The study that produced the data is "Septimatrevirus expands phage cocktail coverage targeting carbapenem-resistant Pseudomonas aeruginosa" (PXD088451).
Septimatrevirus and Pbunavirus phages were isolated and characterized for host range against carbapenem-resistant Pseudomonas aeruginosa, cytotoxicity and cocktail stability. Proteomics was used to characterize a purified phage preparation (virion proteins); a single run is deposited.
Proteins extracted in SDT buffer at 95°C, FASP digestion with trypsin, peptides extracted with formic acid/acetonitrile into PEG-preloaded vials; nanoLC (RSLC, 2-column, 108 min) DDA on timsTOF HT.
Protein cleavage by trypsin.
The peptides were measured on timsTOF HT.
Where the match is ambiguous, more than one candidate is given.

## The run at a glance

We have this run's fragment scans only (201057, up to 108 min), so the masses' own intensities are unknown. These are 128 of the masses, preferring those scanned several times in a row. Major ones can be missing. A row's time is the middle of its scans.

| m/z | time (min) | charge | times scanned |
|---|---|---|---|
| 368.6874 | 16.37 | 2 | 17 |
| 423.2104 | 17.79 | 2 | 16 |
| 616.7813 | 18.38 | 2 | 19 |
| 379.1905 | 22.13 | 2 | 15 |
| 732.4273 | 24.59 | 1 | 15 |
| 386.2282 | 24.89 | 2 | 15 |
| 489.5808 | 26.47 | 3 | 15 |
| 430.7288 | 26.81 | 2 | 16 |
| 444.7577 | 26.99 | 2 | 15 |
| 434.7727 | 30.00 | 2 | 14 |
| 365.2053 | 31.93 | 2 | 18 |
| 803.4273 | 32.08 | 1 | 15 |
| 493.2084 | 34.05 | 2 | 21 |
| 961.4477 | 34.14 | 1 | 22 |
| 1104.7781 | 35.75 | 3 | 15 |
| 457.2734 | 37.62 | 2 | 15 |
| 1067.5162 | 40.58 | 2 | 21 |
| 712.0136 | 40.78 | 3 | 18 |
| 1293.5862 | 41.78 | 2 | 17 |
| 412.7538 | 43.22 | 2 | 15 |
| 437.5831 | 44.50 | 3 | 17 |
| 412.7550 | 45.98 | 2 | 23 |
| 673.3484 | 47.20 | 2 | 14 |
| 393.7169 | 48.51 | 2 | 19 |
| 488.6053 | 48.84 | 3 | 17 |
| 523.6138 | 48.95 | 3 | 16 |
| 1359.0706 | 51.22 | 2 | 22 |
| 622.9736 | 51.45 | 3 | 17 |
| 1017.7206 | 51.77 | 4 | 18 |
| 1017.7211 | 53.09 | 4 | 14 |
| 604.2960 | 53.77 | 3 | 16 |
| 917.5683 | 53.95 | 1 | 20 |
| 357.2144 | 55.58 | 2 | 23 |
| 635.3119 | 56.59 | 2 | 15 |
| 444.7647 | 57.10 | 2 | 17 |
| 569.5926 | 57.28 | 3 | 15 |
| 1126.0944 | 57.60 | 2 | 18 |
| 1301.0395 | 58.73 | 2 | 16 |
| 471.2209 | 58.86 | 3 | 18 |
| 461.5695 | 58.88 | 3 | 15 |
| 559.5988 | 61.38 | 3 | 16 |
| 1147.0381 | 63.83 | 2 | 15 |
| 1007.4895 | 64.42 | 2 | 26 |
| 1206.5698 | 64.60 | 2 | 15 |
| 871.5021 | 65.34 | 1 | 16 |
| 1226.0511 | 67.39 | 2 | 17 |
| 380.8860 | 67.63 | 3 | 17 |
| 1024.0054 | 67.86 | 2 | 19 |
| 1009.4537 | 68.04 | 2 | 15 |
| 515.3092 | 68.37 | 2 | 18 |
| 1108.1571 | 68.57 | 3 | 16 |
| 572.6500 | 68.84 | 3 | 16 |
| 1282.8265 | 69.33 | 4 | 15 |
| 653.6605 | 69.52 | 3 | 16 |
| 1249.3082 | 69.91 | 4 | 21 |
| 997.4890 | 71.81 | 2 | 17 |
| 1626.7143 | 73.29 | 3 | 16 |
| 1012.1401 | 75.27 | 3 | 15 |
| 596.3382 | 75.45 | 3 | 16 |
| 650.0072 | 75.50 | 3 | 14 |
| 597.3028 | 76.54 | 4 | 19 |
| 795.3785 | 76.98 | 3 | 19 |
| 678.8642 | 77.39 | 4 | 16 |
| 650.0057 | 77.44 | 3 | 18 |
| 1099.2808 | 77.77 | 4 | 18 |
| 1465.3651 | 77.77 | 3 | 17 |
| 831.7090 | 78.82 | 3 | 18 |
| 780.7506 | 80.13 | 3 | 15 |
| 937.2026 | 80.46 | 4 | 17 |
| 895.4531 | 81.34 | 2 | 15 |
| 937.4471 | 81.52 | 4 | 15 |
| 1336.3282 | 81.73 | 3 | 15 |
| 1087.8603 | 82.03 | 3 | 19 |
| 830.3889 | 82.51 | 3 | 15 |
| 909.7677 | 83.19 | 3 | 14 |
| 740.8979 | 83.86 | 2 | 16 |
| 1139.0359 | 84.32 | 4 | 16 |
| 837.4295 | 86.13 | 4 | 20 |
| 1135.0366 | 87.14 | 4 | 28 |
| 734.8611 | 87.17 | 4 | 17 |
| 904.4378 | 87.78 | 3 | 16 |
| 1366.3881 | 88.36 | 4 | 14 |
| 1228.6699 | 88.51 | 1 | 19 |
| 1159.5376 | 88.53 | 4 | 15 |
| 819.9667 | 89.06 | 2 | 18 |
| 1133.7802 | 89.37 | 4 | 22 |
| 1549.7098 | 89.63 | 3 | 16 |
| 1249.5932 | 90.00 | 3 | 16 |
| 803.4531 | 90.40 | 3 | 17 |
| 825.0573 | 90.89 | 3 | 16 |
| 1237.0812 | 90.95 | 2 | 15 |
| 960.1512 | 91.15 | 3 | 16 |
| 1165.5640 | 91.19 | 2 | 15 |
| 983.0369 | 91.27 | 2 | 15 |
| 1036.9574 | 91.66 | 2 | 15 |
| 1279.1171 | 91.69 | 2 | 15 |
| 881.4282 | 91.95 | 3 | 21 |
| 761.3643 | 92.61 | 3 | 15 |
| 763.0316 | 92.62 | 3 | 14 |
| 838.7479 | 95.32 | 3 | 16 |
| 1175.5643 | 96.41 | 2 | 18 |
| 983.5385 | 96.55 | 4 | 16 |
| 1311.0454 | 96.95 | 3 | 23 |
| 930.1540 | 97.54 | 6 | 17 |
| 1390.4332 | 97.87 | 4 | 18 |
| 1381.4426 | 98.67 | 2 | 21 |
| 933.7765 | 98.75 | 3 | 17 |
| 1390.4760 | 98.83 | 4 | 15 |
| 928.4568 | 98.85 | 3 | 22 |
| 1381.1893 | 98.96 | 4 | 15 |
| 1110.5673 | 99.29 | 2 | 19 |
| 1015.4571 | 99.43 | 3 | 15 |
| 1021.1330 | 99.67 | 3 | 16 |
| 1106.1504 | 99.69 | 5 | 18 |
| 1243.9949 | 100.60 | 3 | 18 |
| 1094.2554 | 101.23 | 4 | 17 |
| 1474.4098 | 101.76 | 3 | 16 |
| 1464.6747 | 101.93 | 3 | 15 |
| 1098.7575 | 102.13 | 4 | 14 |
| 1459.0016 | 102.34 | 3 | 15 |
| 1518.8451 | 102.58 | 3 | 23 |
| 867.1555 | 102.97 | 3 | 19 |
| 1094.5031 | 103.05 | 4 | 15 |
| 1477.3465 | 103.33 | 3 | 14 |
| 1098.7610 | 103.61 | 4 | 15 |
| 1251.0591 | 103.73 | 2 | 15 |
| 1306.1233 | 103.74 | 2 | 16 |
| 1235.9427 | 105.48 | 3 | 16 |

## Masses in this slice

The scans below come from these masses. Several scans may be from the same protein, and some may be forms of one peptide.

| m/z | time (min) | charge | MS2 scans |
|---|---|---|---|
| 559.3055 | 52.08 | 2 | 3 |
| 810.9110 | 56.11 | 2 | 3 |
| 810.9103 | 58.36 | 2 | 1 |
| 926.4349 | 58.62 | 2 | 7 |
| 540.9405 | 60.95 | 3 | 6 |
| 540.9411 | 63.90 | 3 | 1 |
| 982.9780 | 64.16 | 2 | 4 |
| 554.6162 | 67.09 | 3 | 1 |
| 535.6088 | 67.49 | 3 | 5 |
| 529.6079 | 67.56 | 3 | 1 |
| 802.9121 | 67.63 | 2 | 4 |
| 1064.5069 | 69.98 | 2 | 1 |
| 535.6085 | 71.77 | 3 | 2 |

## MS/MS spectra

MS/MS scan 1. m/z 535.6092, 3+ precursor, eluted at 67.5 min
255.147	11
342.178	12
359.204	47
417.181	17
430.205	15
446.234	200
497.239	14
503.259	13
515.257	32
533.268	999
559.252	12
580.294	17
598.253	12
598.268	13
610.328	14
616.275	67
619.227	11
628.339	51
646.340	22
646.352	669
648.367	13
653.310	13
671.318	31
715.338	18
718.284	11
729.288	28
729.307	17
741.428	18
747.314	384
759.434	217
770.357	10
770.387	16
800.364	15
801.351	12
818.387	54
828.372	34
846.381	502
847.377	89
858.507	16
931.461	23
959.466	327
Fragment matches:
mz,ion
359.204,y3 +SPR
446.234,y4 +S
533.268,y5 +S
646.352,y6 +L
759.434,y7 +L
858.507,y8 +V
430.205,b3 +KDW
559.252,b4 +E
616.275,b5 +G
747.314,b6 +M
846.381,b7 +V
959.466,b8 +L
580.294,b10++ +LS
255.147,y2-NH3
342.178,y3-NH3
515.257,y5-H2O
628.339,y6-H2O
741.428,y7-H2O
598.268,b5-H2O
729.307,b6-H2O
828.372,b7-H2O
818.387,a7
417.181,int(EGMV)
847.377,b7 isotope
Assignment: KDWEGMVLLSSSPR
Match confidence: firm, 99%
From: Uncharacterized protein (A0A6M4B741, Pseudomonas phage Epa15)

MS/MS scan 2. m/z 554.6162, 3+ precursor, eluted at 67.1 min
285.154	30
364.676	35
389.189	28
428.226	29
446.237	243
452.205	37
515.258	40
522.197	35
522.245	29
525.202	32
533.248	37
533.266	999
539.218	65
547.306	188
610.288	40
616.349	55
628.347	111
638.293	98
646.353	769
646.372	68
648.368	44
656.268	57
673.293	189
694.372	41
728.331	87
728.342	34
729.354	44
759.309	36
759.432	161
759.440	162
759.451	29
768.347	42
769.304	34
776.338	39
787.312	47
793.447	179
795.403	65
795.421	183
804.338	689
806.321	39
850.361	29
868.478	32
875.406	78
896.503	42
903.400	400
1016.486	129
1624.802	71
Fragment matches:
mz,ion
446.237,y4
533.266,y5 +S
646.353,y6 +L
759.432,y7 +L
673.293,b5
804.338,b6 +M
903.400,b7 +V
452.205,b7++
1016.486,b8 +L
428.226,y4-H2O
515.258,y5-H2O
628.347,y6-H2O
656.268,b5-NH3
787.312,b6-NH3
776.338,a6
875.406,a7
Assignment: K(cam)DWEGMVLLSSSPR
Match confidence: speculative, 30%
From: Uncharacterized protein (A0A6M4B741, Pseudomonas phage Epa15), if the peptide is right

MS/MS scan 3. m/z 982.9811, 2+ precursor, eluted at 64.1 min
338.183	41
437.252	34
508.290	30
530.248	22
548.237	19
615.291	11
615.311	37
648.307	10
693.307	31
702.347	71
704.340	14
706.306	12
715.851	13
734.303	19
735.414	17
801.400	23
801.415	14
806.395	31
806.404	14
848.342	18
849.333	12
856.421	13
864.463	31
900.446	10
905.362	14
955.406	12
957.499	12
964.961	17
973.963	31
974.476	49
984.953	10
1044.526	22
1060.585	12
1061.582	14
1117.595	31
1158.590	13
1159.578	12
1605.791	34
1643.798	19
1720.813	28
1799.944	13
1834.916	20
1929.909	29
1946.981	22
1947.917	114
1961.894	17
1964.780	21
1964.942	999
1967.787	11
Fragment matches:
mz,ion
338.183,y2 +YR
437.252,y3 +V
508.290,y4 +A
735.414,y6 +NL
864.463,y7 +E
1060.585,y9 +PV
1117.595,y10 +G
1605.791,y15
1720.813,y16 +D
548.237,b5
734.303,b7 +GE
848.342,b8 +N
905.362,b9 +G
706.306,a7
973.963,p-H2O++
974.476,p-NH3++
1964.942,p
1061.582,y9 isotope
Assignment: LMDSTGENGPVENLAVYR
Match confidence: firm, 99%
From: Uncharacterized protein (A0A6M4B741, Pseudomonas phage Epa15)

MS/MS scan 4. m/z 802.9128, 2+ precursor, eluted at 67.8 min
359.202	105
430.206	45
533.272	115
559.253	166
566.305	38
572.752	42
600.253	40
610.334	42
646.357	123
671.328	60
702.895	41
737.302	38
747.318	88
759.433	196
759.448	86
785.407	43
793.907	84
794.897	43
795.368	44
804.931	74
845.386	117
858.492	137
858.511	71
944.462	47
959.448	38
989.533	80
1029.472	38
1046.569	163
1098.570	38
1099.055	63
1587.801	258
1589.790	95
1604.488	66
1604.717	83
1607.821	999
Same neutral mass as scan 1, in a different charge state and at about the same time. The peaks in common include that scan's b4, b6, b8, y3, y5, y6, y7 and y8.
Fragment matches:
mz,ion
359.202,y3 +SPR
533.272,y5 +SS
646.357,y6 +L
759.433,y7 +L
858.511,y8 +V
989.533,y9 +M
1046.569,y10 +G
430.206,b3 +KDW
559.253,b4 +E
747.318,b6 +GM
959.448,b8 +VL
793.907,p-H2O++
Assignment: KDWEGMVLLSSSPR
Match confidence: firm, 99%
From: Uncharacterized protein (A0A6M4B741, Pseudomonas phage Epa15)

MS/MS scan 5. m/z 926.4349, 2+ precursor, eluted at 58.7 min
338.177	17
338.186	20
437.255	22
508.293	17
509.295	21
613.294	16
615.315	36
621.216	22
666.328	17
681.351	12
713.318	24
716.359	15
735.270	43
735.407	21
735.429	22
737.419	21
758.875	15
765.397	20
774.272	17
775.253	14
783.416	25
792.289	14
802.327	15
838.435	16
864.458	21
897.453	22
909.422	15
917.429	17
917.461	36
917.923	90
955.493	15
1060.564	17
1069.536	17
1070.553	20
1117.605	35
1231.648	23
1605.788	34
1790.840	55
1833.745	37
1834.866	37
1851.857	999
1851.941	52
Against scan 3, the neutral mass is about 113.09 Da lighter. The peaks in common include that scan's y2, y3, y4, y6, y7, y9, y10 and y15. Moved by the same mass: scan 3's b7 to 621.216 (b6 here).
Fragment matches:
mz,ion
338.186,y2 +YR
437.255,y3 +V
508.293,y4 +A
735.407,y6 +NL
864.458,y7 +E
1060.564,y9 +PV
1117.605,y10 +G
1231.648,y11 +N
1605.788,y15
621.216,b6
735.270,b7 +N
792.289,b8 +G
774.272,b8-H2O
775.253,b8-NH3
917.429,p-H2O++
917.923,p-NH3++
1851.857,p
Assignment: MDSTGENGPVENLAVYR
Match confidence: firm, 99%
From: Uncharacterized protein (A0A6M4B741, Pseudomonas phage Epa15)

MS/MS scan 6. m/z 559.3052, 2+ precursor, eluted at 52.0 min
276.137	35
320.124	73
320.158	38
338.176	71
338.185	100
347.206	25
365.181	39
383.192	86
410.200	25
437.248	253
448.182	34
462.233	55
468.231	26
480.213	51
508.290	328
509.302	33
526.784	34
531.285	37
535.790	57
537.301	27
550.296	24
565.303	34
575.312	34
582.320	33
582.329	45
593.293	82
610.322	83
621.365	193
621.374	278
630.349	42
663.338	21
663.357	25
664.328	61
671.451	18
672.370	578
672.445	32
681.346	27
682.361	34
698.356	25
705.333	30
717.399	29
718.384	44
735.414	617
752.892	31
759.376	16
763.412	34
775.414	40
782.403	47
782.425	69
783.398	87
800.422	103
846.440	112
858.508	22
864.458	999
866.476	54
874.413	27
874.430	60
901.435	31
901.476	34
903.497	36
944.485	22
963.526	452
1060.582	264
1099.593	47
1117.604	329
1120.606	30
Relative to scan 5, this peptide measures about 734.26 Da lighter. Shared peaks include scan 5's y2, y3, y4, y6, y7 and y9.
Fragment matches:
mz,ion
338.185,y2 +YR
437.248,y3 +V
508.290,y4 +A
621.374,y5 +L
735.414,y6 +N
864.458,y7 +E
963.526,y8 +V
1060.582,y9 +P
383.192,b4
610.322,b6 +NL
681.346,b7 +A
718.384,y6-NH3
846.440,y7-H2O
365.181,b4-H2O
480.213,b5-NH3
593.293,b6-NH3
663.338,b7-H2O
664.328,b7-NH3
763.412,b8-NH3
582.320,a6
550.296,p-H2O++
1117.604,p
Assignment: GPVENLAVYR
Match confidence: firm, 99%
From: Uncharacterized protein (A0A6M4B741, Pseudomonas phage Epa15)

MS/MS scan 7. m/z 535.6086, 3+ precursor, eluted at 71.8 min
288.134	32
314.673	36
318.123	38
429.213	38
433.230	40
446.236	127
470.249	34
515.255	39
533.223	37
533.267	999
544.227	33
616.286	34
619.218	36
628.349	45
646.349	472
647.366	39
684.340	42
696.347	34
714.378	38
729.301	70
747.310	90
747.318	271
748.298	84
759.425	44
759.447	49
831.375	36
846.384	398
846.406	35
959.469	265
Same precursor as scan 1, but 4 min later. The peaks in common include that scan's b6, b7, b8, y4, y5, y6 and y7.
Fragment matches:
mz,ion
446.236,y4
533.267,y5 +S
646.349,y6 +L
759.447,y7 +L
747.310,b6
846.384,b7 +V
959.469,b8 +L
429.213,y4-NH3
515.255,y5-H2O
628.349,y6-H2O
314.673,y6-H2O++
729.301,b6-H2O
Assignment: KDWEGMVLLSSSPR
Match confidence: good, 90%
From: Uncharacterized protein (A0A6M4B741, Pseudomonas phage Epa15)

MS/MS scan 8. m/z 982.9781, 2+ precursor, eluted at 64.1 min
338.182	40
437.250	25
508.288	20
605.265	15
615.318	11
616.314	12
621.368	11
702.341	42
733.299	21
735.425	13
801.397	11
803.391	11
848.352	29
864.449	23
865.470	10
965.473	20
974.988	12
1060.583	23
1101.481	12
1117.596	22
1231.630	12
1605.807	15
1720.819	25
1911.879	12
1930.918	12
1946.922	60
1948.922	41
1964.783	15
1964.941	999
Same precursor as scan 3 and at about the same time. Shared peaks include that scan's y3, y4, y6, y7, y9, y10, y15 and y16.
Fragment matches:
mz,ion
338.182,y2 +YR
437.250,y3 +V
508.288,y4 +A
621.368,y5 +L
735.425,y6 +N
864.449,y7 +E
1060.583,y9 +PV
1117.596,y10 +G
1231.630,y11 +N
616.314,y11++
1605.807,y15
803.391,y15++
1720.819,y16 +D
605.265,b6
848.352,b8 +EN
1101.481,b11 +GPV
1964.941,p
Assignment: LMDSTGENGPVENLAVYR
Match confidence: firm, 99%
From: Uncharacterized protein (A0A6M4B741, Pseudomonas phage Epa15)

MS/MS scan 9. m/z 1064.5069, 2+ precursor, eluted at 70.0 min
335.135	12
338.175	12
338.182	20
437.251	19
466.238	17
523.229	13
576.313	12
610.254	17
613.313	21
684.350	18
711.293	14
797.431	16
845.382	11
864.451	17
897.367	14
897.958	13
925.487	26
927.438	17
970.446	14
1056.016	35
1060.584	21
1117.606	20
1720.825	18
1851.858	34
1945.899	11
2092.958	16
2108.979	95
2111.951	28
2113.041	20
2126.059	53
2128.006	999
Compared with scan 3, the neutral mass is about 163.05 Da heavier. Recurring here: scan 3's y2, y3, y7, y9, y10 and y16. Shifted by that mass: that scan's b5 to 711.293 (b6 here), b7 to 897.367 (b8 here).
Fragment matches:
mz,ion
338.182,y2 +YR
437.251,y3 +V
864.451,y7
1060.584,y9 +PV
1117.606,y10 +G
1720.825,y16
1851.858,y17 +M
523.229,b4
610.254,b5 +S
711.293,b6 +T
897.367,b8 +GE
2128.006,p
Assignment: YLMDSTGENGPVENLAVYR
Match confidence: good, 90%
From: Uncharacterized protein (A0A6M4B741, Pseudomonas phage Epa15)

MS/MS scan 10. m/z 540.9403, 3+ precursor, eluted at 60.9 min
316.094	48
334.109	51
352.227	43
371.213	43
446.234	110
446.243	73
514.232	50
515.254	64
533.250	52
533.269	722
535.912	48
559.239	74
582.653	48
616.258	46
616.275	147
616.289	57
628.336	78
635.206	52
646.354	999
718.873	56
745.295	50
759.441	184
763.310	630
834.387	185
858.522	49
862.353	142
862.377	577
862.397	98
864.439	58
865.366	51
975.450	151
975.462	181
Compared with scan 4, this peptide measures about 15.99 Da heavier. Shared peaks include scan 4's y5, y6 and y7. Moved by the same mass: that scan's b6 to 763.310.
Fragment matches:
mz,ion
446.234,y4
533.269,y5 +S
646.354,y6 +L
759.441,y7 +L
616.275,b5
763.310,b6 +M(ox)
862.377,b7 +V
975.462,b8 +L
515.254,y5-H2O
371.213,y7-H2O++
745.295,b6-H2O
834.387,a7
316.094,int(EGM(ox)-H2O)
334.109,int(EGM(ox))
Assignment: KDWEGM(ox)VLLSSSPR
Match confidence: good, 90%
From: Uncharacterized protein (A0A6M4B741, Pseudomonas phage Epa15)

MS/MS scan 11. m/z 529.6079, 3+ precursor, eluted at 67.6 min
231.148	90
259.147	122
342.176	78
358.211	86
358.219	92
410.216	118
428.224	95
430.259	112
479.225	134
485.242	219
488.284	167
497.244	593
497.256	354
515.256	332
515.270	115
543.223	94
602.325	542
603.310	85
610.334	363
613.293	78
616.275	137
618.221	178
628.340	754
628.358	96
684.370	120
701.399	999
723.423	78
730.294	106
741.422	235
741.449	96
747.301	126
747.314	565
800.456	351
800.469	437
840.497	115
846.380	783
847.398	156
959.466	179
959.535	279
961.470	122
Fragment matches:
mz,ion
428.224,y4
515.256,y5 +S
628.340,y6 +L
741.422,y7 +L
840.497,y8 +V
616.275,b5
747.314,b6 +M
846.380,b7 +V
959.466,b8 +L
342.176,y3-NH3
410.216,y4-H2O
497.244,y5-H2O
610.334,y6-H2O
730.294,b6-NH3
Assignment: KDWEGMVLLSS(-h2o)SPR
Match confidence: speculative, 30%
Close rivals: KDWEGMVLLSSS(-h2o)PR, speculative, 10%
Localization is not certain.
From: Uncharacterized protein (A0A6M4B741, Pseudomonas phage Epa15), if the peptide is right

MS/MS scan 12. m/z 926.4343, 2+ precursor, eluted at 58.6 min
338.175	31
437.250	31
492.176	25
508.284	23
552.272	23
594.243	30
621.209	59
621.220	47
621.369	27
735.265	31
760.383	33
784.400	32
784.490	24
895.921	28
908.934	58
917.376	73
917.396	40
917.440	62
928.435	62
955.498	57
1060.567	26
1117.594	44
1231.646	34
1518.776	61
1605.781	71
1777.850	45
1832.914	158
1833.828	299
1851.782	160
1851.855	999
The same precursor as scan 5 and at about the same time. Recurring here: scan 5's b6, b7, y3, y4, y9, y10, y11 and y15.
Fragment matches:
mz,ion
437.250,y3 +VYR
508.284,y4 +A
621.369,y5 +L
1060.567,y9
1117.594,y10 +G
1231.646,y11 +N
1518.776,y14 +TGE
1605.781,y15 +S
492.176,b5
621.220,b6 +E
735.265,b7 +N
917.440,p-H2O++
1851.855,p
Assignment: MDSTGENGPVENLAVYR
Match confidence: firm, 99%
From: Uncharacterized protein (A0A6M4B741, Pseudomonas phage Epa15)

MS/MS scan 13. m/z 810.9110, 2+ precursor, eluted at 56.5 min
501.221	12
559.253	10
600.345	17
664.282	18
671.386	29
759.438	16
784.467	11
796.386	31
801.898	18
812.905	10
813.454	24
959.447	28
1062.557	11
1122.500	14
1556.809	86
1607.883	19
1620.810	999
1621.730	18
Relative to scan 4, the neutral mass is about 16.00 Da heavier. The peaks in common include scan 4's b4 and y7. Moved by the same mass: that scan's y10 to 1062.557.
Fragment matches:
mz,ion
759.438,y7
1062.557,y10 +GM(ox)V
559.253,b4
801.898,p-H2O++
1620.810,p
Assignment: KDWEGM(ox)VLLSSSPR
Match confidence: tentative, 60%
From: Uncharacterized protein (A0A6M4B741, Pseudomonas phage Epa15), if the peptide is right

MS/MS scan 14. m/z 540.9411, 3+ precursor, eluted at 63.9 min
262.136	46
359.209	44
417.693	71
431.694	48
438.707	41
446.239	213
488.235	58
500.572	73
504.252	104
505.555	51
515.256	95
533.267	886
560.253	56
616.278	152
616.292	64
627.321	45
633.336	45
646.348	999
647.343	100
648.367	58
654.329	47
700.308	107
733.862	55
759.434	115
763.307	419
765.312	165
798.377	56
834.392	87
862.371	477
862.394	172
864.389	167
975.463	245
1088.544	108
The same precursor as scan 10, but 3 min later. Recurring here: that scan's b5, b6, b7, b8, y4, y5, y6 and y7.
Fragment matches:
mz,ion
359.209,y3 +SPR
446.239,y4 +S
533.267,y5 +S
646.348,y6 +L
759.434,y7 +L
616.278,b5
763.307,b6 +M(ox)
862.371,b7 +V
431.694,b7++
975.463,b8 +L
488.235,b8++
1088.544,b9 +L
515.256,y5-H2O
798.377,b7-CH4SO
Assignment: KDWEGM(ox)VLLSSSPR
Match confidence: firm, 99%
From: Uncharacterized protein (A0A6M4B741, Pseudomonas phage Epa15)

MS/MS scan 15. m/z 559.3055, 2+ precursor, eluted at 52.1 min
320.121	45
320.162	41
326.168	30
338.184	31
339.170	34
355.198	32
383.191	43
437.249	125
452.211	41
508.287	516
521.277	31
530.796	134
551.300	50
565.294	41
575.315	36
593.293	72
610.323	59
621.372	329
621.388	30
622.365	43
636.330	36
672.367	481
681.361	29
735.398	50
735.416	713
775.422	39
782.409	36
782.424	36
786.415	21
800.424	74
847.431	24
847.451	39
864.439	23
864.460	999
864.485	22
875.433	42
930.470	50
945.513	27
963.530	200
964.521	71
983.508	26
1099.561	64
Same precursor as scan 6 and at about the same time. The peaks in common include scan 6's b7, y2, y3, y4, y5, y6, y7 and y8.
Fragment matches:
mz,ion
338.184,y2 +YR
437.249,y3 +V
508.287,y4 +A
621.372,y5 +L
735.416,y6 +N
864.460,y7 +E
963.530,y8 +V
530.796,y9++ +P
383.191,b4
610.323,b6 +NL
681.361,b7 +A
847.431,y7-NH3
945.513,y8-H2O
593.293,b6-NH3
355.198,a4
Assignment: GPVENLAVYR
Match confidence: firm, 99%
From: Uncharacterized protein (A0A6M4B741, Pseudomonas phage Epa15)

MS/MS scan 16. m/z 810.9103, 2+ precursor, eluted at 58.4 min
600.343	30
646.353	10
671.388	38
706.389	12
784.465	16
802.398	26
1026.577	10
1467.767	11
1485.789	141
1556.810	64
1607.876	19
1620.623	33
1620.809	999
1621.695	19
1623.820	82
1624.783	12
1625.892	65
Fragment matches:
mz,ion
646.353,y6
802.398,p-NH3++
1620.809,p
Assignment: KDWEGM(ox)VLLSSSPR
Match confidence: tentative, 60%
From: Uncharacterized protein (A0A6M4B741, Pseudomonas phage Epa15), if the peptide is right

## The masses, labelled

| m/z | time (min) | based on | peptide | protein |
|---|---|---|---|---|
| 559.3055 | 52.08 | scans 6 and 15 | GPVENLAVYR | Uncharacterized protein (A0A6M4B741) |
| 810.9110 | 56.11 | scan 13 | KDWEGM(ox)VLLSSSPR (uncertain) | Uncharacterized protein (A0A6M4B741), if the peptide is right |
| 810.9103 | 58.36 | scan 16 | KDWEGM(ox)VLLSSSPR (uncertain) | Uncharacterized protein (A0A6M4B741), if the peptide is right |
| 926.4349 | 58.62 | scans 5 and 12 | MDSTGENGPVENLAVYR | Uncharacterized protein (A0A6M4B741) |
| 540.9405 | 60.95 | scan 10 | KDWEGM(ox)VLLSSSPR | Uncharacterized protein (A0A6M4B741) |
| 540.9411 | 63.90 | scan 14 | KDWEGM(ox)VLLSSSPR | Uncharacterized protein (A0A6M4B741) |
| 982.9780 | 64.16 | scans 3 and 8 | LMDSTGENGPVENLAVYR | Uncharacterized protein (A0A6M4B741) |
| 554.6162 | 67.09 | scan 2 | K(cam)DWEGMVLLSSSPR (only a guess) | Uncharacterized protein (A0A6M4B741), if the peptide is right |
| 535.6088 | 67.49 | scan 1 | KDWEGMVLLSSSPR | Uncharacterized protein (A0A6M4B741) |
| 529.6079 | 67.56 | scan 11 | KDWEGMVLLSS(-h2o)SPR (only a guess) | Uncharacterized protein (A0A6M4B741), if the peptide is right |
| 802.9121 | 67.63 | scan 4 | KDWEGMVLLSSSPR | Uncharacterized protein (A0A6M4B741) |
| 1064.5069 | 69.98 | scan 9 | YLMDSTGENGPVENLAVYR | Uncharacterized protein (A0A6M4B741) |
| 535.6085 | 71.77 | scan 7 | KDWEGMVLLSSSPR | Uncharacterized protein (A0A6M4B741) |

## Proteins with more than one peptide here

- Scans 1, 3, 4, 5, 6, 7, 8, 9, 10, 12, 14 and 15: 5 peptides of Uncharacterized protein (A0A6M4B741, Pseudomonas phage Epa15). These scans cover residues 169-201 of its 504 residues. Scans 2, 11, 13 and 16 may belong here too.